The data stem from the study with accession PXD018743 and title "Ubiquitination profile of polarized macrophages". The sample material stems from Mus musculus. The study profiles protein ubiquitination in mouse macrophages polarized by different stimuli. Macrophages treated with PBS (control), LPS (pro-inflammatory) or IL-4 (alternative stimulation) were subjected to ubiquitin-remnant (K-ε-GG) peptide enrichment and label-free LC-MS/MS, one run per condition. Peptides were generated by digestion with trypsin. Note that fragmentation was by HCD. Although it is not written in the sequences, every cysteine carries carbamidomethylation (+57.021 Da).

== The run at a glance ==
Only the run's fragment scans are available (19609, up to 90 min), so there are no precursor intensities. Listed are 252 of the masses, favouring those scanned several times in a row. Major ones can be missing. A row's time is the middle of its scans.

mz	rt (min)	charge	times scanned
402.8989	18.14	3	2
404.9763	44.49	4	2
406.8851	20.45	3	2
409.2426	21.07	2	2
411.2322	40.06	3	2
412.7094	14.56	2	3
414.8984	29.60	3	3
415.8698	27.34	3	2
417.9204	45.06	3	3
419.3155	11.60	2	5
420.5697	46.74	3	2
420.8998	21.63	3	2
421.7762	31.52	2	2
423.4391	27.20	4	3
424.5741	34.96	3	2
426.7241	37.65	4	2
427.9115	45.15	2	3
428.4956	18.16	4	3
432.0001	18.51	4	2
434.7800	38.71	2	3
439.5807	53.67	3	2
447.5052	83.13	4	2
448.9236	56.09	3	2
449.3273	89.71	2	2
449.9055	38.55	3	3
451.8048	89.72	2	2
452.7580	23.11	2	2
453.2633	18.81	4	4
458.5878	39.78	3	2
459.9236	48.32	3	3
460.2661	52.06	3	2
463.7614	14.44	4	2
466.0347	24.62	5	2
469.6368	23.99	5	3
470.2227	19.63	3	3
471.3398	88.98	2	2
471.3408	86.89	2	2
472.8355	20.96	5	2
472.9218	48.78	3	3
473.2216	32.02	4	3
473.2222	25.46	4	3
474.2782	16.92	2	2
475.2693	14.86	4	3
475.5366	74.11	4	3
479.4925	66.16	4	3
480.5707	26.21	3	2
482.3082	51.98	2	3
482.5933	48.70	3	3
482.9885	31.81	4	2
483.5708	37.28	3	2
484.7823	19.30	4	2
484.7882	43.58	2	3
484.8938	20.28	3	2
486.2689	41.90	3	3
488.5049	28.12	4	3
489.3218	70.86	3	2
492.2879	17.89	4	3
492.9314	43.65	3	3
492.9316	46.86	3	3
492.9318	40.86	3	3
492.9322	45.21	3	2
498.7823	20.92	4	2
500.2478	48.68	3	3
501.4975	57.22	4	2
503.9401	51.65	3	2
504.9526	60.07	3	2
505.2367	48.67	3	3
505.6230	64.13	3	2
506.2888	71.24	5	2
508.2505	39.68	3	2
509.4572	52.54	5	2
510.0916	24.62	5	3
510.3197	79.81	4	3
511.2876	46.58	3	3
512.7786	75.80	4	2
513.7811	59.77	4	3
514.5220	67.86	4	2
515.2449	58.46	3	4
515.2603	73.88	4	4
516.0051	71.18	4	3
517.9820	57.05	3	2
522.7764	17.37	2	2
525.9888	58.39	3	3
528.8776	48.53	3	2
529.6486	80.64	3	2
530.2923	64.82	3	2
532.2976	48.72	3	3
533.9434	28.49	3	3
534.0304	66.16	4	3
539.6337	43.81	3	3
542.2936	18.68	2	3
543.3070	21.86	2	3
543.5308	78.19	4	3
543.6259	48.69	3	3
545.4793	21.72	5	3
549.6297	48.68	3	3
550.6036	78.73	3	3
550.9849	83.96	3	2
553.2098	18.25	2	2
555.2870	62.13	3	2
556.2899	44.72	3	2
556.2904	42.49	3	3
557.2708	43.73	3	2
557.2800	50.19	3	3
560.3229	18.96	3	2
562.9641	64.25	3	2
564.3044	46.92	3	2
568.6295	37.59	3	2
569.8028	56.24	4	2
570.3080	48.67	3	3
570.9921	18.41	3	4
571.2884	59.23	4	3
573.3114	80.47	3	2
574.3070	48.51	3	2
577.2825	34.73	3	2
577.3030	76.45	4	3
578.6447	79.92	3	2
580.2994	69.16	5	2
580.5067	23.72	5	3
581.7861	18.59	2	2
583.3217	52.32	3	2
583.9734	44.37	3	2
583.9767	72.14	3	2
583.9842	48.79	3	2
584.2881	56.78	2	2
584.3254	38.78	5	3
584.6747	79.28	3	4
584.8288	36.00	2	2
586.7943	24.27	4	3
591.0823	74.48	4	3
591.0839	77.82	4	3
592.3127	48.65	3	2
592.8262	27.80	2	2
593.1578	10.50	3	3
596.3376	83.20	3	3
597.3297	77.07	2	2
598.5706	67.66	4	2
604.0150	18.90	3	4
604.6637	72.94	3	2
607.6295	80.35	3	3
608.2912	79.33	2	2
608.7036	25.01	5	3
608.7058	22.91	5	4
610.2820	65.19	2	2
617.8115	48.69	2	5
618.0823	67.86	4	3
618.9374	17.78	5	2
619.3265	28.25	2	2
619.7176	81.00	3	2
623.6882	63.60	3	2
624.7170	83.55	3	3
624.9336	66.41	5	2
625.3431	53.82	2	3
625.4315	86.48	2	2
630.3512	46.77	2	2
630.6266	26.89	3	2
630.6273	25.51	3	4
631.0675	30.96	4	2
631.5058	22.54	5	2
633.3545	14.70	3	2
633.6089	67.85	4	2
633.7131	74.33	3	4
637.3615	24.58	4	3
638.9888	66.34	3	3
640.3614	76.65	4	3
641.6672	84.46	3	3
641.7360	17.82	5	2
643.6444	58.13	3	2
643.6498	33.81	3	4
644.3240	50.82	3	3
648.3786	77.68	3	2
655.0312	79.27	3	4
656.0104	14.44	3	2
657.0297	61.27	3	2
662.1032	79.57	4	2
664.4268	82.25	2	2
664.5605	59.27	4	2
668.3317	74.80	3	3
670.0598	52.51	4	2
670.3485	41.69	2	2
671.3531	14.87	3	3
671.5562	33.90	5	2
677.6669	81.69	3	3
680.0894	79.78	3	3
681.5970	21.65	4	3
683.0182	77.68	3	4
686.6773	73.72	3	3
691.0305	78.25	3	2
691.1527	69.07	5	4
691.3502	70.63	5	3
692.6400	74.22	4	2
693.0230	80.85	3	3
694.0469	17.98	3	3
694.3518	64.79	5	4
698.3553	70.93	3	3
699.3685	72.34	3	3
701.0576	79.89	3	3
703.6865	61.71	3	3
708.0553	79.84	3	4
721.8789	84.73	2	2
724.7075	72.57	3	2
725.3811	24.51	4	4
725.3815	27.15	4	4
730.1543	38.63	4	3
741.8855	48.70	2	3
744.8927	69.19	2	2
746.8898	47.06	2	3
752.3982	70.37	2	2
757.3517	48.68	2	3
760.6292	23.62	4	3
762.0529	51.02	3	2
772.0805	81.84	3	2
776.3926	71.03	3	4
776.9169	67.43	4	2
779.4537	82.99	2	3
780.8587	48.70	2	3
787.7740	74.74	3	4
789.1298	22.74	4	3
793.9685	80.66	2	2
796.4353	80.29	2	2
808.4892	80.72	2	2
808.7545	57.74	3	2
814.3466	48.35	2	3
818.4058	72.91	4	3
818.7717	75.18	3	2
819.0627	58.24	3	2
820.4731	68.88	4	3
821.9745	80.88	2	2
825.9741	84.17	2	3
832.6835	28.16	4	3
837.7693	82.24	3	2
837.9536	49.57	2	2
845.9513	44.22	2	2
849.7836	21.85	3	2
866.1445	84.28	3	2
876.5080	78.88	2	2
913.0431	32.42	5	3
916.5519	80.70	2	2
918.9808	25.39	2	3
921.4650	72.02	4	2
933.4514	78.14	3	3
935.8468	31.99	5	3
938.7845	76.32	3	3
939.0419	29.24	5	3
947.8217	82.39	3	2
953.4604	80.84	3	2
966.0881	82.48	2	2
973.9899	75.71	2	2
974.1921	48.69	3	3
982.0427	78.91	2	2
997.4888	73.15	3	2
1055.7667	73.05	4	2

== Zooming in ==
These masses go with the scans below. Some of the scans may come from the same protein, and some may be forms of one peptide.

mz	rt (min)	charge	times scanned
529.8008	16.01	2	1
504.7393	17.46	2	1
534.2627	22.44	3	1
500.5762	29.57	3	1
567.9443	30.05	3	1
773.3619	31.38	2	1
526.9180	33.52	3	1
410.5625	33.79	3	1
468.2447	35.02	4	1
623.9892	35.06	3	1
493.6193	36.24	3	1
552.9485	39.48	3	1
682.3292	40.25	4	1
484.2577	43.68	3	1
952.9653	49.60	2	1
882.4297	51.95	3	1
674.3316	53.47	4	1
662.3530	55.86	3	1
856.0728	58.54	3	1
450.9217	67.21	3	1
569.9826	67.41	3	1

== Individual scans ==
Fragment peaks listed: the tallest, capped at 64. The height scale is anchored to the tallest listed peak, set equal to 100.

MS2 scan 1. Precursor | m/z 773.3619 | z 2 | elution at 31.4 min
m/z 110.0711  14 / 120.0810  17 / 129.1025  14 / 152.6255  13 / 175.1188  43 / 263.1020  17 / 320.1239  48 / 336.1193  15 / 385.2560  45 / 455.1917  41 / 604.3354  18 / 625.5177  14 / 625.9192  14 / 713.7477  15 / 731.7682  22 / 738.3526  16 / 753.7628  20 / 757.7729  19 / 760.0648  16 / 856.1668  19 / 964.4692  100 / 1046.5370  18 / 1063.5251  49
Ions assigned: 604.3354 [y4], 964.4692 [y8], 1063.5251 [y9 +V], 263.1020 [b2 +FD], 320.1239 [b3 +G], 129.1025 [y1-H2O], 336.1193 [internal DGY], 120.0810 [imm(F)]
Putative IDs:
1) FDGYVSDSATNK(+114.04)K | 0.90
Protein: Long-chain fatty acid transport protein 1 (Slc27a1, Q60714)

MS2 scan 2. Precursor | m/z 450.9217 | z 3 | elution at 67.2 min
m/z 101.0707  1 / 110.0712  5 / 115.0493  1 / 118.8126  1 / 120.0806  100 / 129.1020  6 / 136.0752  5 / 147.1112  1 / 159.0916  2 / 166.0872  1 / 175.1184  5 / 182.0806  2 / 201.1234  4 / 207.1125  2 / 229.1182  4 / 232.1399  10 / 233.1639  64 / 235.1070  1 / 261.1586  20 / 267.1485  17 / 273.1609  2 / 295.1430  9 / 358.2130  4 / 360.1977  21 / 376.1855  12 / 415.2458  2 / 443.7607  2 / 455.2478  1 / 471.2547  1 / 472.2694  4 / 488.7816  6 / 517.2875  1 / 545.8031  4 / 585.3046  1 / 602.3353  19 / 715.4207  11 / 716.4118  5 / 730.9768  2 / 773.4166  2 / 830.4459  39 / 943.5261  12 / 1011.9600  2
Ions assigned: 175.1184 [y1 +R], 232.1399 [y2 +G], 360.1977 [y3 +Q], 602.3353 [y4 +K(+114.04)], 715.4207 [y5 +L], 358.2130 [y5^2+], 830.4459 [y6 +D], 943.5261 [y7 +L], 472.2694 [y7^2+], 545.8031 [y8^2+ +F], 261.1586 [b2 +LF], 585.3046 [y4-NH3], 233.1639 [a2], 201.1234 [internal LD-CO], 229.1182 [internal LD], 267.1485 [internal FF-CO], 295.1430 [internal FF], 376.1855 [internal FLD], 471.2547 [internal DLK(+114.04)], 101.0707 [imm(Q)], 120.0806 [imm(F)]
Putative IDs:
1) LFFLDLK(+114.04)QGR | 0.99
Protein: Long-chain fatty acid transport protein 1 (Slc27a1, Q60714)

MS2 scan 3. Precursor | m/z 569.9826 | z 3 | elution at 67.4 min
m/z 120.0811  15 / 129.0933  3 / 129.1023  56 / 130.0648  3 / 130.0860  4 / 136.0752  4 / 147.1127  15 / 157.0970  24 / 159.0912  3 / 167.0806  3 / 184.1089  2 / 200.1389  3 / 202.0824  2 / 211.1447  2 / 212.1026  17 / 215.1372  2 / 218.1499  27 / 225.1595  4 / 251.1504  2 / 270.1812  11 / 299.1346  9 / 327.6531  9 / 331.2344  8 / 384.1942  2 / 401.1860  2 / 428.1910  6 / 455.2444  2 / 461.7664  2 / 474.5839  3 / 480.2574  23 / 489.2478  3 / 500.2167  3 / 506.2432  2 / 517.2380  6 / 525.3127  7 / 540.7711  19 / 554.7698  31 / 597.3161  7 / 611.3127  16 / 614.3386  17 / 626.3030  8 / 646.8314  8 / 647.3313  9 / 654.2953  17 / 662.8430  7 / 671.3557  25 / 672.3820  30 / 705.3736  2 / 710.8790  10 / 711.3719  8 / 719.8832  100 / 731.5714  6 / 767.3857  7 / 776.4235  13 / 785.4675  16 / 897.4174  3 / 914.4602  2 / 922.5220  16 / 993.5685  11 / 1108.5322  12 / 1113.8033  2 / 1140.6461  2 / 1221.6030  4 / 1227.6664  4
Ions assigned: 147.1127 [y1 +K], 218.1499 [y2 +A], 331.2344 [y3 +I], 525.3127 [y5 +GH], 672.3820 [y6 +F], 785.4675 [y7 +I], 922.5220 [y8 +H], 461.7664 [y8^2+], 993.5685 [y9 +A], 1227.6664 [y11 +SF], 614.3386 [y11^2+], 671.3557 [y12^2+ +N], 719.8832 [y13^2+ +P], 480.2574 [y13^3+], 776.4235 [y14^2+ +I], 157.0970 [b2 +GV], 270.1812 [b3 +I], 130.0860 [y1-NH3], 200.1389 [y2-H2O], 662.8430 [y12-NH3^2+], 710.8790 [y13-H2O^2+], 711.3719 [y13-NH3^2+], 129.1023 [a2], 184.1089 [internal PN-CO], 202.0824 [internal NS], 211.1447 [internal IP], 212.1026 [internal PN], 251.1504 [internal HI], 299.1346 [internal PNS], 517.2380 [internal PNSFA], 654.2953 [internal PNSFAH], 120.0811 [imm(F)]
Putative IDs:
1) GVIPNSFAHIFGHIAK | 0.99
Protein: Kinesin-like protein KIF3A (Kif3a, P28741)

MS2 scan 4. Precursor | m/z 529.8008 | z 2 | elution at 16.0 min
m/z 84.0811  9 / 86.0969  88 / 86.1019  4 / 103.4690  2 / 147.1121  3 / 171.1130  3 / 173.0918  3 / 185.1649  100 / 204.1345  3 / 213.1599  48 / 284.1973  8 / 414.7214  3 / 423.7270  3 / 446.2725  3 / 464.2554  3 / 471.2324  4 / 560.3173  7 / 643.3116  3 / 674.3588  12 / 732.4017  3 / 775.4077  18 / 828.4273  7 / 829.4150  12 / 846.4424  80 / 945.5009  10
Ions assigned: 147.1121 [y1 +K], 204.1345 [y2 +G], 446.2725 [y3 +K(+114.04)], 560.3173 [y4 +N], 674.3588 [y5 +N], 775.4077 [y6 +T], 846.4424 [y7 +A], 423.7270 [y7^2+], 213.1599 [b2 +IV], 284.1973 [b3 +A], 828.4273 [y7-H2O], 829.4150 [y7-NH3], 414.7214 [y7-H2O^2+], 464.2554 [y8-H2O^2+], 185.1649 [a2], 171.1130 [internal VA], 173.0918 [internal AT], 471.2324 [internal NNK(+114.04)], 84.0811 [imm(K-NH3)], 86.0969 [imm(L/I)]
Putative IDs:
1) IVATNNK(+114.04)GK | 0.99
Protein: Thioredoxin reductase 1, cytoplasmic (Txnrd1, Q9JMH6)

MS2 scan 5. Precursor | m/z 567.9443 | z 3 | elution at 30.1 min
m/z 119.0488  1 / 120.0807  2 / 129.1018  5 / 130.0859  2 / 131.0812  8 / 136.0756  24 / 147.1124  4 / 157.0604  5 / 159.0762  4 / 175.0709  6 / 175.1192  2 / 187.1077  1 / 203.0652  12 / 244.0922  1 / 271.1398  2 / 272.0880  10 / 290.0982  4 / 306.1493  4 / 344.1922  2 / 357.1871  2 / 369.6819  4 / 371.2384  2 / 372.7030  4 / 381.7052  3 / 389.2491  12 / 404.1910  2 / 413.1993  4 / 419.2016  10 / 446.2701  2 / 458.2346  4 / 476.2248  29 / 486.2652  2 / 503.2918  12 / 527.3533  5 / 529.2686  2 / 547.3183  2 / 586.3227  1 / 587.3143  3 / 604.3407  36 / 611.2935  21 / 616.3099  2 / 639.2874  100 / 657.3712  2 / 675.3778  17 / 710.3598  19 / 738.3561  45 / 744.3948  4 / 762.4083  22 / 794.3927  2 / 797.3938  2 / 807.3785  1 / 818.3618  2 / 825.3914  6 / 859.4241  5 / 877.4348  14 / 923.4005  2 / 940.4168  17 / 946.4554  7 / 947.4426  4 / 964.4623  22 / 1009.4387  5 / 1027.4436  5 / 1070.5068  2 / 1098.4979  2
Compared with scan 1, the neutral mass is about 156.10 Da heavier. The peaks in common include that scan's y4 and y8. Shifted by that mass: that scan's b2 to 419.2016 (b3 here), b3 to 476.2248 (b4 here).
Ions assigned: 147.1124 [y1 +K], 389.2491 [y2 +K(+114.04)], 503.2918 [y3 +N], 604.3407 [y4 +T], 675.3778 [y5 +A], 762.4083 [y6 +S], 381.7052 [y6^2+], 877.4348 [y7 +D], 964.4623 [y8 +S], 419.2016 [b3 +RFD], 476.2248 [b4 +G], 639.2874 [b5 +Y], 738.3561 [b6 +V], 369.6819 [b6^2+], 825.3914 [b7 +S], 413.1993 [b7^2+], 940.4168 [b8 +D], 1027.4436 [b9 +S], 129.1018 [y1-H2O], 130.0859 [y1-NH3], 371.2384 [y2-H2O], 486.2652 [y3-NH3], 586.3227 [y4-H2O], 587.3143 [y4-NH3], 657.3712 [y5-H2O], 744.3948 [y6-H2O], 372.7030 [y6-H2O^2+], 859.4241 [y7-H2O], 946.4554 [y8-H2O], 947.4426 [y8-NH3], 807.3785 [b7-H2O], 404.1910 [b7-H2O^2+], 1009.4387 [b9-H2O], 611.2935 [a5], 710.3598 [a6], 797.3938 [a7], 131.0812 [internal SA-CO], 159.0762 [internal SA], 175.0709 [internal SD-CO], 187.1077 [internal VS], 203.0652 [internal SD], 272.0880 [internal SDS-H2O], 290.0982 [internal SDS], 357.1871 [internal NK(+114.04)], 458.2346 [internal TNK(+114.04)], 529.2686 [internal ATNK(+114.04)], 120.0807 [imm(F)], 136.0756 [imm(Y)]
Putative IDs:
1) RFDGYVSDSATNK(+114.04)K | 0.99
Protein: Long-chain fatty acid transport protein 1 (Slc27a1, Q60714)

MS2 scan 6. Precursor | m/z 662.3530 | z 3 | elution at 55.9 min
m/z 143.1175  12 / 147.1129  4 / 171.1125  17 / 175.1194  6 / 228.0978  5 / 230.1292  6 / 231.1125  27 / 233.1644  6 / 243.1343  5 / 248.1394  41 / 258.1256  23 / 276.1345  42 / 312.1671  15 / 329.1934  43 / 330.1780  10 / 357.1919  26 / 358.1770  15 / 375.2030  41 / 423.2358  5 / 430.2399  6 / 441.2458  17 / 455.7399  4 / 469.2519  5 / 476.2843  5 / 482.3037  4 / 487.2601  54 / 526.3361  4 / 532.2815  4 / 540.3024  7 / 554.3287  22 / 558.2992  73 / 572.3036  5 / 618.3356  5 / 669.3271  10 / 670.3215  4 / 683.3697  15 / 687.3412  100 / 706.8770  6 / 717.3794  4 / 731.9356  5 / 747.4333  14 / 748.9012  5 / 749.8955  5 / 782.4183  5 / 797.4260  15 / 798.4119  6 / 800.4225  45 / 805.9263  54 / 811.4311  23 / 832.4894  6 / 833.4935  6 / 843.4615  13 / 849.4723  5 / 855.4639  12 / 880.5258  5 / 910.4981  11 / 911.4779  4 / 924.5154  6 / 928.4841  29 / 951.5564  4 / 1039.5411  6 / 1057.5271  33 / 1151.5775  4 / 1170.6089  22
Ions assigned: 175.1194 [y1 +R], 329.1934 [y3 +PG], 430.2399 [y4 +T], 487.2601 [y5 +G], 558.2992 [y6 +A], 687.3412 [y7 +E], 800.4225 [y8 +I], 928.4841 [y9 +Q], 1057.5271 [y10 +E], 1170.6089 [y11 +I], 706.8770 [y12^2+ +K(+114.04)], 805.9263 [y14^2+ +PT], 855.4639 [y15^2+ +V], 276.1345 [b2 +QF], 375.2030 [b3 +V], 749.8955 [b12^2+], 312.1671 [y3-NH3], 469.2519 [y5-H2O], 669.3271 [y7-H2O], 670.3215 [y7-NH3], 782.4183 [y8-H2O], 455.7399 [y9-H2O^2+], 258.1256 [b2-H2O], 357.1919 [b3-H2O], 358.1770 [b3-NH3], 797.4260 [b6-H2O], 798.4119 [b6-NH3], 248.1394 [a2], 243.1343 [internal IE], 423.2358 [internal PTK(+114.04)-H2O], 441.2458 [internal PTK(+114.04)], 554.3287 [internal PTK(+114.04)I], 683.3697 [internal PTK(+114.04)IE], 811.4311 [internal PTK(+114.04)IEQ]
Putative IDs:
1) QFVPTK(+114.04)IEQIEAGTPGR | 0.99
Protein: Thioredoxin reductase 1, cytoplasmic (Txnrd1, Q9JMH6)

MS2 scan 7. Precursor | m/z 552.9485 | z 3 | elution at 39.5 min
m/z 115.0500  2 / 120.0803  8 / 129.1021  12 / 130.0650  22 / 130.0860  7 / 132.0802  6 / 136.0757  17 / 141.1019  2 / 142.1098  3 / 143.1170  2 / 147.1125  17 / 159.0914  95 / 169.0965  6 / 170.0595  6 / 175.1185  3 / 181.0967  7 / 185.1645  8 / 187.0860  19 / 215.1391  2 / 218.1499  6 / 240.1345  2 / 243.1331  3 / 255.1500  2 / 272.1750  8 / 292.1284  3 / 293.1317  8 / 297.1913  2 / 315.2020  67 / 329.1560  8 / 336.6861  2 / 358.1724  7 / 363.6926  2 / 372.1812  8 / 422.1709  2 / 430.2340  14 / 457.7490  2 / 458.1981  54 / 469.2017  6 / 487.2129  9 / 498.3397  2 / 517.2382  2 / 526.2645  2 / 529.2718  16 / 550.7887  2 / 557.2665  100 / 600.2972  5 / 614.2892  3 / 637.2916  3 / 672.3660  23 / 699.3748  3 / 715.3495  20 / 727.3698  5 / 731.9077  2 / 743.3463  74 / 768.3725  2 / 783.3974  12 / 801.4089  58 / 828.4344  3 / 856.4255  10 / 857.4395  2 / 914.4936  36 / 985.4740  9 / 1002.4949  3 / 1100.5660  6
Ions assigned: 147.1125 [y1 +K], 218.1499 [y2 +A], 315.2020 [y3 +P], 672.3660 [y5 +K(+114.04)D], 336.6861 [y5^2+], 801.4089 [y6 +E], 914.4936 [y7 +I], 457.7490 [y7^2+], 1100.5660 [y8 +W], 550.7887 [y8^2+], 329.1560 [b3 +RGD], 458.1981 [b4 +E], 557.2665 [b5 +V], 743.3463 [b6 +W], 856.4255 [b7 +I], 985.4740 [b8 +E], 129.1021 [y1-H2O], 130.0860 [y1-NH3], 297.1913 [y3-H2O], 783.3974 [y6-H2O], 529.2718 [a5], 715.3495 [a6], 828.4344 [a7], 141.1019 [internal PA-CO], 169.0965 [internal PA], 215.1391 [internal IE-CO], 243.1331 [internal IE], 358.1724 [internal K(+114.04)D], 469.2017 [internal EK(+114.04)D-H2O], 487.2129 [internal EK(+114.04)D], 526.2645 [internal K(+114.04)DPA], 600.2972 [internal IEK(+114.04)D], 159.0914 [imm(W)]
Putative IDs:
1) RGDEVWIEK(+114.04)DPAK | 0.99
Protein: Complement C1q subcomponent subunit A (C1qa, P98086)

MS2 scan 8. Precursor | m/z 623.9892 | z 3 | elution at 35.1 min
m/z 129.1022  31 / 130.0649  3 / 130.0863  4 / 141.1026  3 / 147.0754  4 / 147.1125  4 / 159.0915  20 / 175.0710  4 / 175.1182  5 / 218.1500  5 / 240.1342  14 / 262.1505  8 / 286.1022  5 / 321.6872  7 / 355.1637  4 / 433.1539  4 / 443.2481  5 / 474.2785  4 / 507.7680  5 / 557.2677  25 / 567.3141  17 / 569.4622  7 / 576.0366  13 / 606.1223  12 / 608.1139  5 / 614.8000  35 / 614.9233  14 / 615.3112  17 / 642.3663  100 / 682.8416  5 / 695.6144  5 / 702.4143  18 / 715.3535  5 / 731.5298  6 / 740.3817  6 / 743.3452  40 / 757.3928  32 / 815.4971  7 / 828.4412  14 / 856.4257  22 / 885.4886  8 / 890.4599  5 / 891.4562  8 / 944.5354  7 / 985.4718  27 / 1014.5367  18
Compared with scan 7, this peptide measures about 213.12 Da heavier. The peaks in common include scan 7's b5, b6, b7 and b8. Moved by the same mass, divided by the ion's charge: that scan's y5 to 885.4886 (y7 here), y5^2+ to 443.2481 (y7^2+ here), y6 to 1014.5367 (y8 here).
Ions assigned: 175.1182 [y1 +R], 474.2785 [y3 +K(+114.04)G], 642.3663 [y5 +PA], 321.6872 [y5^2+], 757.3928 [y6 +D], 885.4886 [y7 +K], 443.2481 [y7^2+], 1014.5367 [y8 +E], 507.7680 [y8^2+], 557.2677 [b5], 743.3452 [b6 +W], 856.4257 [b7 +I], 985.4718 [b8 +E], 614.8000 [b10^2+ +KD], 715.3535 [a6], 159.0915 [imm(W)]
Putative IDs:
1) RGDEVWIEKDPAK(+114.04)GR | 0.99
Protein: Complement C1q subcomponent subunit A (C1qa, P98086)

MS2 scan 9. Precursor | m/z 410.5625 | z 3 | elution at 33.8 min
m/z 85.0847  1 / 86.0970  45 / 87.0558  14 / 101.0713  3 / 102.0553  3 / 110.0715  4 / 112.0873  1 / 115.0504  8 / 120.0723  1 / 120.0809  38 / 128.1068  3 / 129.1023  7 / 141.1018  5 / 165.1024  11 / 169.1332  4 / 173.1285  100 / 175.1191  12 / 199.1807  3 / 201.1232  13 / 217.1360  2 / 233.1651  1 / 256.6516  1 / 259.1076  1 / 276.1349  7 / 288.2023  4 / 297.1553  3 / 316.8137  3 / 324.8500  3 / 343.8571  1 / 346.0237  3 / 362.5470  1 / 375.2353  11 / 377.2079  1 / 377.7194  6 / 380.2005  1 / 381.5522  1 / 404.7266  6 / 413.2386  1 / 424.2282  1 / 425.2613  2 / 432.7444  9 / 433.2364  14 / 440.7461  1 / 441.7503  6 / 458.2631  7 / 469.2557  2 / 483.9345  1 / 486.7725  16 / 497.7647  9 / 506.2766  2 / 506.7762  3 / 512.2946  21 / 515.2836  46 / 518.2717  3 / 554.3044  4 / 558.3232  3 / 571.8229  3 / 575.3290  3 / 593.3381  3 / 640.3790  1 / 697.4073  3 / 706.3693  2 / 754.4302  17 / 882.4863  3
Ions assigned: 175.1191 [y1 +R], 288.2023 [y2 +L], 375.2353 [y3 +S], 512.2946 [y4 +H], 256.6516 [y4^2+], 754.4302 [y5 +K(+114.04)], 377.7194 [y5^2+], 882.4863 [y6 +Q], 441.7503 [y6^2+], 515.2836 [y7^2+ +F], 343.8571 [y7^3+], 571.8229 [y8^2+ +L], 381.5522 [y8^3+], 201.1232 [b2 +SL], 432.7444 [y6-H2O^2+], 433.2364 [y6-NH3^2+], 506.2766 [y7-H2O^2+], 506.7762 [y7-NH3^2+], 173.1285 [a2], 276.1349 [internal FQ], 518.2717 [internal FQK(+114.04)], 86.0970 [imm(L/I)], 101.0713 [imm(Q)], 110.0715 [imm(H)], 112.0873 [imm(R-NH3)], 120.0809 [imm(F)]
Putative IDs:
1) SLFQK(+114.04)HSLR | 0.99
Protein: Gamma-parvin (Parvg, Q9ERD8)

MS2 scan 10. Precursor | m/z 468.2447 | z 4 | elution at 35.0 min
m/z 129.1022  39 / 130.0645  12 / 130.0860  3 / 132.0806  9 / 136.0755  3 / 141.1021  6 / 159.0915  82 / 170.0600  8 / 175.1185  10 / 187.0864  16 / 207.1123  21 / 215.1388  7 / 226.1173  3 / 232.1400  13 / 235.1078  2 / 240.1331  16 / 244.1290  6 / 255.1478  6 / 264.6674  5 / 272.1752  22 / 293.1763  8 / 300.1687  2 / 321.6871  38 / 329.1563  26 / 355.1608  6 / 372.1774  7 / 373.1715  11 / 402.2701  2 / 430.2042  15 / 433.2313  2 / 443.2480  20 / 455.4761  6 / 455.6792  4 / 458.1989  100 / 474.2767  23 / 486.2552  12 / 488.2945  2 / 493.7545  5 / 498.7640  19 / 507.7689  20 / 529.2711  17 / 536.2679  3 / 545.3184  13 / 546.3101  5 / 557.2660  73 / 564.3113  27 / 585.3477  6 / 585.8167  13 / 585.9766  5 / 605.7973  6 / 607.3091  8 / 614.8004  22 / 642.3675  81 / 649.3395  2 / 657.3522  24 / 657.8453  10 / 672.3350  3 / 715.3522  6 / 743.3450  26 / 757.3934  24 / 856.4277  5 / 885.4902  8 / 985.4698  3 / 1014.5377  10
Same neutral mass as scan 8, at another charge and at about the same time. The peaks in common include scan 8's y3, y5, y5^2+, y6, y7, y7^2+, y8 and y8^2+.
Ions assigned: 175.1185 [y1 +R], 232.1400 [y2 +G], 474.2767 [y3 +K(+114.04)], 545.3184 [y4 +A], 642.3675 [y5 +P], 321.6871 [y5^2+], 757.3934 [y6 +D], 885.4902 [y7 +K], 443.2480 [y7^2+], 1014.5377 [y8 +E], 507.7689 [y8^2+], 564.3113 [y9^2+ +I], 657.3522 [y10^2+ +W], 329.1563 [b3 +RGD], 458.1989 [b4 +E], 557.2660 [b5 +V], 743.3450 [b6 +W], 372.1774 [b6^2+], 856.4277 [b7 +I], 985.4698 [b8 +E], 614.8004 [b10^2+ +KD], 498.7640 [y8-H2O^2+], 605.7973 [b10-H2O^2+], 430.2042 [a4], 529.2711 [a5], 715.3522 [a6], 244.1290 [internal KD], 272.1752 [internal WI-CO], 300.1687 [internal WI], 355.1608 [internal EKD-H2O], 373.1715 [internal EKD], 486.2552 [internal IEKD], 159.0915 [imm(W)]
Putative IDs:
1) RGDEVWIEKDPAK(+114.04)GR | 0.99
Protein: Complement C1q subcomponent subunit A (C1qa, P98086)

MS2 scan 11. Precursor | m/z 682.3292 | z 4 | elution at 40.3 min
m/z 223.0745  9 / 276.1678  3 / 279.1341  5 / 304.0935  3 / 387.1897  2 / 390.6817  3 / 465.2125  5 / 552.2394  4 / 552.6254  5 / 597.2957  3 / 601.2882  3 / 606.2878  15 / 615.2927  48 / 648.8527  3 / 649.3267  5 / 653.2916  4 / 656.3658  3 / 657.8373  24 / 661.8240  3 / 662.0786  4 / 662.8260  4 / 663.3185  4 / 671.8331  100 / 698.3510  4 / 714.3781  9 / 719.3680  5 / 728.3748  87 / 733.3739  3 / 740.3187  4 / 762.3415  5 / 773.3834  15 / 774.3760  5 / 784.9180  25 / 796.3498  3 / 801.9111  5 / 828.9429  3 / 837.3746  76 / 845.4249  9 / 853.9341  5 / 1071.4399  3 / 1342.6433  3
Ions assigned: 223.0745 [y2 +M(+15.99)G], 465.2125 [y3 +K(+114.04)], 552.2394 [y4 +S], 653.2916 [y5 +T], 740.3187 [y6 +S], 837.3746 [y7 +P], 1071.4399 [y9 +SM(+15.99)], 615.2927 [b12^2+], 1342.6433 [b13 +I], 671.8331 [b13^2+], 728.3748 [b14^2+ +L], 784.9180 [b15^2+ +L], 552.6254 [b16^3+ +S], 773.3834 [y7-CH4SO], 606.2878 [b12-H2O^2+], 662.8260 [b13-H2O^2+], 663.3185 [b13-NH3^2+], 719.3680 [b14-H2O^2+], 762.3415 [internal PSTSK(+114.04)M(+15.99)]
Putative IDs:
1) KTDLSSHSQTSGILLSSM(+15.99)PSTSK(+114.04)M(+15.99)G | 0.90
Protein: Adhesion G protein-coupled receptor E1 (Adgre1, Q61549)

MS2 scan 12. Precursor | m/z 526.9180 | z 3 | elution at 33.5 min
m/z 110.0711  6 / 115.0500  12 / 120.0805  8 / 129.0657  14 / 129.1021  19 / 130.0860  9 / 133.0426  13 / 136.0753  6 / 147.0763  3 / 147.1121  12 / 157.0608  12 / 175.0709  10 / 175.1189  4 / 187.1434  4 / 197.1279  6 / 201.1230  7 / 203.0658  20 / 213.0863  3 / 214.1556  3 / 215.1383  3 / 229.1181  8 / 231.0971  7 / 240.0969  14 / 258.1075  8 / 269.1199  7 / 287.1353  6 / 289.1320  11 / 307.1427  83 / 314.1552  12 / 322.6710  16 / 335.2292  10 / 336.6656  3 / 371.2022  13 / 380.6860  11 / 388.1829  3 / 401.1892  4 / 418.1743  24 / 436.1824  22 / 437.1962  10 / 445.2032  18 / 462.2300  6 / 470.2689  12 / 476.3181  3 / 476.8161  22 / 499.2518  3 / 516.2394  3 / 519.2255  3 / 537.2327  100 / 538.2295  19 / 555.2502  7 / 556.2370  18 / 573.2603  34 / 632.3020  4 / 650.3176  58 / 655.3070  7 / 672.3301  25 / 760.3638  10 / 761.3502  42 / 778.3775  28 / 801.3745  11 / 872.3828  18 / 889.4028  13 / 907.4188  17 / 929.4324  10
Ions assigned: 147.1121 [y1 +K], 307.1427 [y2 +C], 436.1824 [y3 +E], 537.2327 [y4 +T], 269.1199 [y4^2+], 650.3176 [y5 +L], 778.3775 [y6 +Q], 907.4188 [y7 +E], 203.0658 [b2 +SD], 445.2032 [b3 +K(+114.04)], 573.2603 [b4 +Q], 287.1353 [b4^2+], 672.3301 [b5 +V], 336.6656 [b5^2+], 801.3745 [b6 +E], 401.1892 [b6^2+], 929.4324 [b7 +Q], 129.1021 [y1-H2O], 130.0860 [y1-NH3], 289.1320 [y2-H2O], 418.1743 [y3-H2O], 519.2255 [y4-H2O], 632.3020 [y5-H2O], 760.3638 [y6-H2O], 761.3502 [y6-NH3], 380.6860 [y6-H2O^2+], 889.4028 [y7-H2O], 555.2502 [b4-H2O], 556.2370 [b4-NH3], 655.3070 [b5-NH3], 175.0709 [a2], 187.1434 [internal LT-CO], 197.1279 [internal LT-H2O], 201.1230 [internal VE-CO], 213.0863 [internal TE-H2O], 215.1383 [internal LT], 229.1181 [internal VE], 231.0971 [internal TE], 240.0969 [internal EQ-H2O], 258.1075 [internal EQ], 371.2022 [internal K(+114.04)Q], 470.2689 [internal K(+114.04)QV], 133.0426 [imm(C(cam))]
Putative IDs:
1) SDK(+114.04)QVEQLTECK | 0.99
Protein: Gamma-parvin (Parvg, Q9ERD8)

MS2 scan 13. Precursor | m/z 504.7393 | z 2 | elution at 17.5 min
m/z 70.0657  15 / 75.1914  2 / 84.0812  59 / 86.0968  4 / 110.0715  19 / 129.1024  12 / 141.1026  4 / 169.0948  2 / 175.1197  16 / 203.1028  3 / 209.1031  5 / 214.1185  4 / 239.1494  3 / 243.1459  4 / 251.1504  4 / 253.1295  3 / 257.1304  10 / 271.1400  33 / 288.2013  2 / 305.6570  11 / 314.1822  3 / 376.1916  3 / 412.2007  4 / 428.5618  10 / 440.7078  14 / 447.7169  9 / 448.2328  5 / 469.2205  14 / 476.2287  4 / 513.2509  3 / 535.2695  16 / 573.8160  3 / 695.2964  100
Ions assigned: 175.1197 [y1 +R], 288.2013 [y2 +L], 448.2328 [y3 +C], 535.2695 [y4 +S], 695.2964 [y5 +C], 469.2205 [y6^2+ +K(+114.04)], 314.1822 [b2 +AK(+114.04)], 86.0968 [imm(L/I)]
Putative IDs:
1) AK(+114.04)CSCLR | 0.99
Protein: Adhesion G protein-coupled receptor E1 (Adgre1, Q61549)

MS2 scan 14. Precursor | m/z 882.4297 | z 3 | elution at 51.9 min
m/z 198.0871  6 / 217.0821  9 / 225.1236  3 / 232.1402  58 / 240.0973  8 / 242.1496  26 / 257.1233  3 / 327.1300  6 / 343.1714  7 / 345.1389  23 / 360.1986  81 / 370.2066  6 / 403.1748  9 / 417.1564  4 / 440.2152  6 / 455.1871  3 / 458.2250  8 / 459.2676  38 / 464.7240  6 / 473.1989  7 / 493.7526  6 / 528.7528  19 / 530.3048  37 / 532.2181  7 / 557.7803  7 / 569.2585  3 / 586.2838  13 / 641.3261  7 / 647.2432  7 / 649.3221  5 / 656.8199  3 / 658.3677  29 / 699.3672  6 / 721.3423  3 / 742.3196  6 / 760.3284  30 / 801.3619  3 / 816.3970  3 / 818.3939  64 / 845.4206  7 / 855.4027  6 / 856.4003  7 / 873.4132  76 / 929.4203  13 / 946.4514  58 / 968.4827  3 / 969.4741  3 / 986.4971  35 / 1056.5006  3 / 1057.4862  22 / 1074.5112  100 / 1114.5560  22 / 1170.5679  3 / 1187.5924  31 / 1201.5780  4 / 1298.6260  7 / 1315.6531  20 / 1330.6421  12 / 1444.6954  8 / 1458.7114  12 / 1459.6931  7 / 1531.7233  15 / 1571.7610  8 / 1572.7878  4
Ions assigned: 232.1402 [y2 +GR], 360.1986 [y3 +Q], 459.2676 [y4 +V], 530.3048 [y5 +A], 658.3677 [y6 +Q], 818.3939 [y7 +C], 946.4514 [y8 +Q], 1074.5112 [y9 +Q], 1187.5924 [y10 +I], 1315.6531 [y11 +Q], 1444.6954 [y12 +E], 1531.7233 [y13 +S], 403.1748 [b2 +CK(+114.04)], 532.2181 [b3 +E], 647.2432 [b4 +D], 760.3284 [b5 +L], 873.4132 [b6 +I], 986.4971 [b7 +L], 493.7526 [b7^2+], 1114.5560 [b8 +Q], 557.7803 [b8^2+], 1201.5780 [b9 +S], 1330.6421 [b10 +E], 1571.7610 [b12 +QI], 343.1714 [y3-NH3], 801.3619 [y7-NH3], 929.4203 [y8-NH3], 1057.4862 [y9-NH3], 1170.5679 [y10-NH3], 1298.6260 [y11-NH3], 742.3196 [b5-H2O], 855.4027 [b6-H2O], 968.4827 [b7-H2O], 969.4741 [b7-NH3], 656.8199 [b10-H2O^2+], 845.4206 [a6], 217.0821 [internal SE], 242.1496 [internal LQ], 257.1233 [internal QQ], 327.1300 [internal QSE-H2O], 345.1389 [internal QSE], 370.2066 [internal QIQ], 417.1564 [internal QQC], 458.2250 [internal LQSE], 473.1989 [internal QSEQ]
Putative IDs:
1) CK(+114.04)EDLILQSEQIQQCQAVQGR | 0.99
Protein: Adhesion G protein-coupled receptor E1 (Adgre1, Q61549)

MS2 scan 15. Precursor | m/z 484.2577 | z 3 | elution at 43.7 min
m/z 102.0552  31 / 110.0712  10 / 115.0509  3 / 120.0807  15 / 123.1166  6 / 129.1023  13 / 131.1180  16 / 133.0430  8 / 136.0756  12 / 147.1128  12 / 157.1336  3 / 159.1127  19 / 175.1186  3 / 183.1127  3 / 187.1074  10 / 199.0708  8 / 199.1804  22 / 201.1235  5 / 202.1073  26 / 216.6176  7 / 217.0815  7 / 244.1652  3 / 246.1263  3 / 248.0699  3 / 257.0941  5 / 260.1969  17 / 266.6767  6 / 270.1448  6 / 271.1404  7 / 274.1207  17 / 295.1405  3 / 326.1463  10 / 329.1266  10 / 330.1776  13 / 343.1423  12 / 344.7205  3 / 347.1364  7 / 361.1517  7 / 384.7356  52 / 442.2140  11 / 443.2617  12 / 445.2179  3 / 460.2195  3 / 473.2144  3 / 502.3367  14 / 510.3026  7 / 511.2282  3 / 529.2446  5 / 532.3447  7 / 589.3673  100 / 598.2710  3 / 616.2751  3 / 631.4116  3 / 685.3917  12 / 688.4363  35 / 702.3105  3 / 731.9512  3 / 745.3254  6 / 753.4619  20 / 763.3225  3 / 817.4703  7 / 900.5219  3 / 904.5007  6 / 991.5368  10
Ions assigned: 147.1128 [y1 +K], 260.1969 [y2 +L], 502.3367 [y3 +K(+114.04)], 589.3673 [y4 +S], 688.4363 [y5 +V], 344.7205 [y5^2+], 817.4703 [y6 +E], 904.5007 [y7 +S], 991.5368 [y8 +S], 274.1207 [b2 +LC], 361.1517 [b3 +S], 460.2195 [b4 +V], 763.3225 [b7 +SSE], 129.1023 [y1-H2O], 343.1423 [b3-H2O], 442.2140 [b4-H2O], 529.2446 [b5-H2O], 616.2751 [b6-H2O], 745.3254 [b7-H2O], 246.1263 [a2], 329.1266 [internal CSV-H2O], 347.1364 [internal CSV], 443.2617 [internal SK(+114.04)L], 102.0552 [imm(E)], 133.0430 [imm(C(cam))]
Putative IDs:
1) LCSVSSEVSK(+114.04)LK | 0.99
Protein: Adhesion G protein-coupled receptor E1 (Adgre1, Q61549)

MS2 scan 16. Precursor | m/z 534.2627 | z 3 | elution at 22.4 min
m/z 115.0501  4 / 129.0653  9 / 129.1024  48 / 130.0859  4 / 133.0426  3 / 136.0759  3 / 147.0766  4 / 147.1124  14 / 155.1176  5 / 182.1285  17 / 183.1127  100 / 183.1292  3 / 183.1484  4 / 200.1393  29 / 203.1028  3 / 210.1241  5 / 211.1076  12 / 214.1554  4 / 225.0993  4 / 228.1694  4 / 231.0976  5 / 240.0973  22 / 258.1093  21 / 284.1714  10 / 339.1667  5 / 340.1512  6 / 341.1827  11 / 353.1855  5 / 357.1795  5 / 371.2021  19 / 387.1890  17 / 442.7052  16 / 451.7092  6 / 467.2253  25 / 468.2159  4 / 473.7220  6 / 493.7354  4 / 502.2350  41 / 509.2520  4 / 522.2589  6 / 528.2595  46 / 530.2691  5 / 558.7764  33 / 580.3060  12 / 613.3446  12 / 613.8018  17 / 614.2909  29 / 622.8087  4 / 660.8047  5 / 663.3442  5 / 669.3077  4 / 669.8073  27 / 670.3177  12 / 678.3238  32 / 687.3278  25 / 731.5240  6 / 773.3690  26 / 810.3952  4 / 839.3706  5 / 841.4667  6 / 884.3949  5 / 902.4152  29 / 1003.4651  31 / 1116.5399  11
Ions assigned: 147.1124 [y1 +K], 284.1714 [y2 +H], 371.2021 [y3 +S], 613.3446 [y4 +K(+114.04)], 773.3690 [y5 +C], 387.1890 [y5^2+], 902.4152 [y6 +E], 451.7092 [y6^2+], 1003.4651 [y7 +T], 502.2350 [y7^2+], 1116.5399 [y8 +L], 558.7764 [y8^2+], 622.8087 [y9^2+ +Q], 687.3278 [y10^2+ +E], 357.1795 [b3 +QVE], 129.1024 [y1-H2O], 130.0859 [y1-NH3], 884.3949 [y6-H2O], 442.7052 [y6-H2O^2+], 613.8018 [y9-H2O^2+], 614.2909 [y9-NH3^2+], 678.3238 [y10-H2O^2+], 210.1241 [b2-H2O], 211.1076 [b2-NH3], 339.1667 [b3-H2O], 340.1512 [b3-NH3], 467.2253 [b4-H2O], 468.2159 [b4-NH3], 580.3060 [b5-H2O], 810.3952 [b7-H2O], 200.1393 [a2], 528.2595 [p-H2O^3+], 203.1028 [internal TE-CO], 225.0993 [internal SH], 231.0976 [internal TE], 240.0973 [internal EQ-H2O], 258.1093 [internal EQ], 133.0426 [imm(C(cam))]
Putative IDs:
1) QVEQLTECK(+114.04)SHK | 0.99
Protein: Gamma-parvin (Parvg, Q9ERD8)

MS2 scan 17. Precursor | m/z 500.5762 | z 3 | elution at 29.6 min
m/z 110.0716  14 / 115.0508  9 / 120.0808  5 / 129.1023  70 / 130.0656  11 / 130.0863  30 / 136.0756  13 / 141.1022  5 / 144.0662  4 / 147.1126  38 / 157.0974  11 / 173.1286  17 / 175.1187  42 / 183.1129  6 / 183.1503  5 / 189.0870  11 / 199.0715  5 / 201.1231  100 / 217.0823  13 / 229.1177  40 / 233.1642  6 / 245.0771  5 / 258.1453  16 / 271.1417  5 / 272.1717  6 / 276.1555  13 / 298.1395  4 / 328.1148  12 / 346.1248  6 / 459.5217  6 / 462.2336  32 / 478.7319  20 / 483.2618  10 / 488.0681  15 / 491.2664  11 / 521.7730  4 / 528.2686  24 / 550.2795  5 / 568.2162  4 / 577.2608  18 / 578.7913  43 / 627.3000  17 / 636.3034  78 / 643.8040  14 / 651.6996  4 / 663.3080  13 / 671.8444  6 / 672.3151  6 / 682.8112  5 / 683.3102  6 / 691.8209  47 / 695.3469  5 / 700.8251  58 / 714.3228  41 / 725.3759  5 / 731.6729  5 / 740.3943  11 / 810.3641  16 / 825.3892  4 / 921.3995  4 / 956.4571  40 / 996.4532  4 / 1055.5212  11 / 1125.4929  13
Ions assigned: 147.1126 [y1 +K], 276.1555 [y2 +E], 462.2336 [y3 +W], 577.2608 [y4 +D], 714.3228 [y5 +H], 956.4571 [y6 +K(+114.04)], 478.7319 [y6^2+], 1055.5212 [y7 +V], 528.2686 [y7^2+], 578.7913 [y8^2+ +T], 636.3034 [y9^2+ +D], 700.8251 [y10^2+ +E], 229.1177 [b2 +VE], 129.1023 [y1-H2O], 130.0863 [y1-NH3], 258.1453 [y2-H2O], 130.0656 [y2-NH3^2+], 627.3000 [y9-H2O^2+], 691.8209 [y10-H2O^2+], 201.1231 [a2], 189.0870 [internal DT-CO], 199.0715 [internal DT-H2O], 217.0823 [internal DT], 245.0771 [internal ED], 328.1148 [internal EDT-H2O], 346.1248 [internal EDT], 568.2162 [internal HDWE], 110.0716 [imm(H)]
Putative IDs:
1) VEDTVK(+114.04)HDWEK | 0.99
Protein: Thioredoxin reductase 1, cytoplasmic (Txnrd1, Q9JMH6)

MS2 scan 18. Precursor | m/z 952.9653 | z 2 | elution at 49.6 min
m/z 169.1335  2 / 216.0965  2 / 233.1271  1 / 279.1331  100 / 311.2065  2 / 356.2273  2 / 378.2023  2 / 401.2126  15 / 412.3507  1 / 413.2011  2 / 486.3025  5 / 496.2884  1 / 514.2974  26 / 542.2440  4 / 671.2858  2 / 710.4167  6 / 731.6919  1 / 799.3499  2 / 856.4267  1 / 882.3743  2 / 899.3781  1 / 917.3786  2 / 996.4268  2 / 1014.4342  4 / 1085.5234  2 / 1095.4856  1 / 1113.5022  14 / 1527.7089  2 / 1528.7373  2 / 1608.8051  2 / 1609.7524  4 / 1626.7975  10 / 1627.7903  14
Ions assigned: 279.1331 [y2 +PY], 378.2023 [y3 +V], 401.2126 [b3 +TGK(+114.04)], 514.2974 [b4 +I], 710.4167 [b6 +PV], 1626.7975 [b14], 496.2884 [b4-H2O], 1609.7524 [b14-NH3], 486.3025 [a4], 216.0965 [internal TN], 356.2273 [internal K(+114.04)I], 413.2011 [internal PVTD], 542.2440 [internal PVTDE], 671.2858 [internal PVTDEE], 1627.7903 [b14 isotope]
Putative IDs:
1) TGK(+114.04)IPVTDEEQTNVPY | 0.90
Protein: Thioredoxin reductase 1, cytoplasmic (Txnrd1, Q9JMH6)

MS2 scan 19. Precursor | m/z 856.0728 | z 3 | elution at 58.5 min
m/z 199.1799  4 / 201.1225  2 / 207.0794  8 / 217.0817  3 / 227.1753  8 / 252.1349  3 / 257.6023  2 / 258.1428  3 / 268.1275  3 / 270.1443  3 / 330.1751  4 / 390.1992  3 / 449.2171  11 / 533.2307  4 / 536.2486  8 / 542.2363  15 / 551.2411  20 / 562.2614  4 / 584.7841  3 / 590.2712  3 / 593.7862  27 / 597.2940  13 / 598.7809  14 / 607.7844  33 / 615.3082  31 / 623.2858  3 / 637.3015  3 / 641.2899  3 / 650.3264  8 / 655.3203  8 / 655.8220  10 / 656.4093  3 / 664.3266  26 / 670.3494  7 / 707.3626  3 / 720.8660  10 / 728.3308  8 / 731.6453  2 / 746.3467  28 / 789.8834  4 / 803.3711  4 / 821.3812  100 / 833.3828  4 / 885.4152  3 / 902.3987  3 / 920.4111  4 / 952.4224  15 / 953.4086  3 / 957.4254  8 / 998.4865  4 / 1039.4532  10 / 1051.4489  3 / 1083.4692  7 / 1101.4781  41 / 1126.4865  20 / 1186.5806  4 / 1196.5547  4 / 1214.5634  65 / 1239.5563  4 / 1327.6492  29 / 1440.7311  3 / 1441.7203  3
Ions assigned: 207.0794 [y2 +MG], 449.2171 [y3 +K(+114.04)], 536.2486 [y4 +S], 637.3015 [y5 +T], 821.3812 [y7 +PS], 952.4224 [y8 +M], 1039.4532 [y9 +S], 1126.4865 [y10 +S], 217.0817 [b2 +TD], 641.2899 [b6], 957.4254 [b9 +SQT], 1101.4781 [b11 +SG], 551.2411 [b11^2+], 1214.5634 [b12 +I], 607.7844 [b12^2+], 1327.6492 [b13 +L], 664.3266 [b13^2+], 1440.7311 [b14 +L], 720.8660 [b14^2+], 803.3711 [y7-H2O], 1083.4692 [b11-H2O], 542.2363 [b11-H2O^2+], 1196.5547 [b12-H2O], 598.7809 [b12-H2O^2+], 655.3203 [b13-H2O^2+], 199.1799 [internal IL-CO], 201.1225 [internal LS], 227.1753 [internal IL], 258.1428 [internal SGI], 330.1751 [internal SK(+114.04)], 562.2614 [internal TSK(+114.04)M], 615.3082 [internal PSTSK(+114.04)], 746.3467 [internal PSTSK(+114.04)M], 655.8220 [b13-H2O^2+ isotope]
Putative IDs:
1) TDLSSHSQTSGILLSSMPSTSK(+114.04)MG | 0.99
Protein: Adhesion G protein-coupled receptor E1 (Adgre1, Q61549)

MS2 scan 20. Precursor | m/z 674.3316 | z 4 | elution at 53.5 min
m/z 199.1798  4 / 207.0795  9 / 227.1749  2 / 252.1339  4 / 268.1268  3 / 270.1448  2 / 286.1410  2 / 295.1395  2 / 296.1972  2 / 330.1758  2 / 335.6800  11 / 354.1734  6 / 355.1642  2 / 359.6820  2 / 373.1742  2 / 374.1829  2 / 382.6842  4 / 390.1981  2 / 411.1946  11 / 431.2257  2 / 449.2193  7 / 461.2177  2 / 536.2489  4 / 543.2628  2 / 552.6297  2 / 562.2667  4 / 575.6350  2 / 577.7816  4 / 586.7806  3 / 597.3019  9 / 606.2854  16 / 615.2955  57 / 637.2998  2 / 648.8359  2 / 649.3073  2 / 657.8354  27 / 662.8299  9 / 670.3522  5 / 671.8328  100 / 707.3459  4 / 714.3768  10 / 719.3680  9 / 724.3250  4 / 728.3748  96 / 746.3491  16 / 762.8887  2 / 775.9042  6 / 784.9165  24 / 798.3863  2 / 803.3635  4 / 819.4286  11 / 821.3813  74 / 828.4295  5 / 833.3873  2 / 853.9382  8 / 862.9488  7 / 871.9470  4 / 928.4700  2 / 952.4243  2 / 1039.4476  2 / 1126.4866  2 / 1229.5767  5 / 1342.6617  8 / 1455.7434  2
Relative to scan 11, this peptide measures about 31.99 Da lighter. Shared peaks include scan 11's b12^2+, b13, b13^2+, b14^2+, b15^2+ and b16^3+. Shifted by that mass: that scan's y9 to 1039.4476.
Ions assigned: 207.0795 [y2 +MG], 449.2193 [y3 +K(+114.04)], 536.2489 [y4 +S], 637.2998 [y5 +T], 724.3250 [y6 +S], 821.3813 [y7 +P], 411.1946 [y7^2+], 952.4243 [y8 +M], 1039.4476 [y9 +S], 1126.4866 [y10 +S], 746.3491 [y21^3+], 286.1410 [b8^3+], 543.2628 [b10^2+ +QT], 586.7806 [b11^2+ +S], 1229.5767 [b12 +G], 615.2955 [b12^2+], 1342.6617 [b13 +I], 671.8328 [b13^2+], 1455.7434 [b14 +L], 728.3748 [b14^2+], 784.9165 [b15^2+ +L], 828.4295 [b16^2+ +S], 552.6297 [b16^3+], 871.9470 [b17^2+ +S], 803.3635 [y7-H2O], 577.7816 [b11-H2O^2+], 606.2854 [b12-H2O^2+], 662.8299 [b13-H2O^2+], 719.3680 [b14-H2O^2+], 775.9042 [b15-H2O^2+], 819.4286 [b16-H2O^2+], 862.9488 [b17-H2O^2+], 928.4700 [b18-H2O^2+], 199.1798 [internal IL-CO], 227.1749 [internal IL], 330.1758 [internal SK(+114.04)], 373.1742 [internal PSTS], 374.1829 [internal K(+114.04)M], 431.2257 [internal TSK(+114.04)], 461.2177 [internal SK(+114.04)M], 562.2667 [internal TSK(+114.04)M]
Putative IDs:
1) KTDLSSHSQTSGILLSSMPSTSK(+114.04)MG | 0.99
Protein: Adhesion G protein-coupled receptor E1 (Adgre1, Q61549)

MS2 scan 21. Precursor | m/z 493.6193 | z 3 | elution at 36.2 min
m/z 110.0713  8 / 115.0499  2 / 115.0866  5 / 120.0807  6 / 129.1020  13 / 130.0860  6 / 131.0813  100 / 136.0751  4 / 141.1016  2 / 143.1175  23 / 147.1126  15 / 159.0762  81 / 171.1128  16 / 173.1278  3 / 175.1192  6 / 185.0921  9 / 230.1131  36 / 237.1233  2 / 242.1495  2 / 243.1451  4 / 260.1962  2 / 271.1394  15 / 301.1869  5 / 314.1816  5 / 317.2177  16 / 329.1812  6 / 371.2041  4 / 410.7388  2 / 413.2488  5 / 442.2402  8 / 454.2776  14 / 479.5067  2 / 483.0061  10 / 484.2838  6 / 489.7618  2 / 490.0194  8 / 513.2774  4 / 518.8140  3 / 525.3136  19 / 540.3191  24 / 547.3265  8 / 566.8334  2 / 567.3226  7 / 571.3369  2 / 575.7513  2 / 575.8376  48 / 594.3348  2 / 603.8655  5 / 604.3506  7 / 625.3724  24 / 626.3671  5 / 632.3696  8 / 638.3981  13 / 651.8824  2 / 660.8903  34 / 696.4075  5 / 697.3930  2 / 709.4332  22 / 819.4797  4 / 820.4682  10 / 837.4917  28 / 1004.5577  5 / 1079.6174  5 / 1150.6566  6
Ions assigned: 147.1126 [y1 +K], 260.1962 [y2 +L], 317.2177 [y3 +G], 454.2776 [y4 +H], 525.3136 [y5 +A], 638.3981 [y6 +L], 709.4332 [y7 +A], 837.4917 [y8 +Q], 540.3191 [y9^2+ +K(+114.04)], 1150.6566 [y10 +A], 575.8376 [y10^2+], 625.3724 [y11^2+ +V], 660.8903 [y12^2+ +A], 696.4075 [y13^2+ +A], 159.0762 [b2 +SA], 230.1131 [b3 +A], 329.1812 [b4 +V], 129.1020 [y1-H2O], 130.0860 [y1-NH3], 820.4682 [y8-NH3], 410.7388 [y8-NH3^2+], 567.3226 [y10-NH3^2+], 131.0813 [a2], 301.1869 [a4], 143.1175 [internal AV-CO], 171.1128 [internal AV], 242.1495 [internal AAV], 314.1816 [internal AK(+114.04)], 371.2041 [internal K(+114.04)Q], 413.2488 [internal VAK(+114.04)], 442.2402 [internal AK(+114.04)Q], 484.2838 [internal AVAK(+114.04)], 513.2774 [internal AK(+114.04)QA], 110.0713 [imm(H)]
Putative IDs:
1) SAAVAK(+114.04)QALAHGLK | 0.99
Protein: Aconitate hydratase, mitochondrial (Aco2, Q99KI0)

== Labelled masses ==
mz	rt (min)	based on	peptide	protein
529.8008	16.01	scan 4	IVATNNK(+114.04)GK	Txnrd1
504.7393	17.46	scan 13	AK(+114.04)CSCLR	Adgre1
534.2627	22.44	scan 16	QVEQLTECK(+114.04)SHK	Parvg
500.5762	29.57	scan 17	VEDTVK(+114.04)HDWEK	Txnrd1
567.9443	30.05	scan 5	RFDGYVSDSATNK(+114.04)K	Slc27a1
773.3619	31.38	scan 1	FDGYVSDSATNK(+114.04)K	Slc27a1
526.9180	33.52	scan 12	SDK(+114.04)QVEQLTECK	Parvg
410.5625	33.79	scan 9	SLFQK(+114.04)HSLR	Parvg
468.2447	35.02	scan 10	RGDEVWIEKDPAK(+114.04)GR	C1qa
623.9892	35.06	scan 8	RGDEVWIEKDPAK(+114.04)GR	C1qa
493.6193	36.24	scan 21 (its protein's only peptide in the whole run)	SAAVAK(+114.04)QALAHGLK	Aco2 (rests on one peptide)
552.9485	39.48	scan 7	RGDEVWIEK(+114.04)DPAK	C1qa
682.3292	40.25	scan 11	KTDLSSHSQTSGILLSSM(+15.99)PSTSK(+114.04)M(+15.99)G	Adgre1
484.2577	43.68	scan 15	LCSVSSEVSK(+114.04)LK	Adgre1
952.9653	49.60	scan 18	TGK(+114.04)IPVTDEEQTNVPY	Txnrd1
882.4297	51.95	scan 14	CK(+114.04)EDLILQSEQIQQCQAVQGR	Adgre1
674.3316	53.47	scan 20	KTDLSSHSQTSGILLSSMPSTSK(+114.04)MG	Adgre1
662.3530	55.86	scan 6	QFVPTK(+114.04)IEQIEAGTPGR	Txnrd1
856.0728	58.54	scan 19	TDLSSHSQTSGILLSSMPSTSK(+114.04)MG	Adgre1
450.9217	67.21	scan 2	LFFLDLK(+114.04)QGR	Slc27a1
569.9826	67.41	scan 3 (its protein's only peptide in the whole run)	GVIPNSFAHIFGHIAK	Kif3a (rests on one peptide)

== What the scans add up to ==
- Scans 1, 2 and 5: 3 peptides of Long-chain fatty acid transport protein 1 (Slc27a1, Q60714). These scans cover residues 462-475 and 618-627 of its 646 residues.
- Scans 4, 6, 17 and 18: 4 peptides of Thioredoxin reductase 1, cytoplasmic (Txnrd1, Q9JMH6). These scans cover residues 204-214, 254-262, 364-380 and 427-442 of its 613 residues.
- Scans 7, 8 and 10: 2 peptides of Complement C1q subcomponent subunit A (C1qa, P98086). These scans cover residues 211-225 of its 245 residues.
- Scans 9, 12 and 16: 3 peptides of Gamma-parvin (Parvg, Q9ERD8). These scans cover residues 176-190 and 311-319 of its 331 residues.
- Scans 11, 13, 14, 15, 19 and 20: 5 peptides of Adhesion G protein-coupled receptor E1 (Adgre1, Q61549). These scans cover residues 105-111, 373-393, 825-836 and 907-931 of its 931 residues.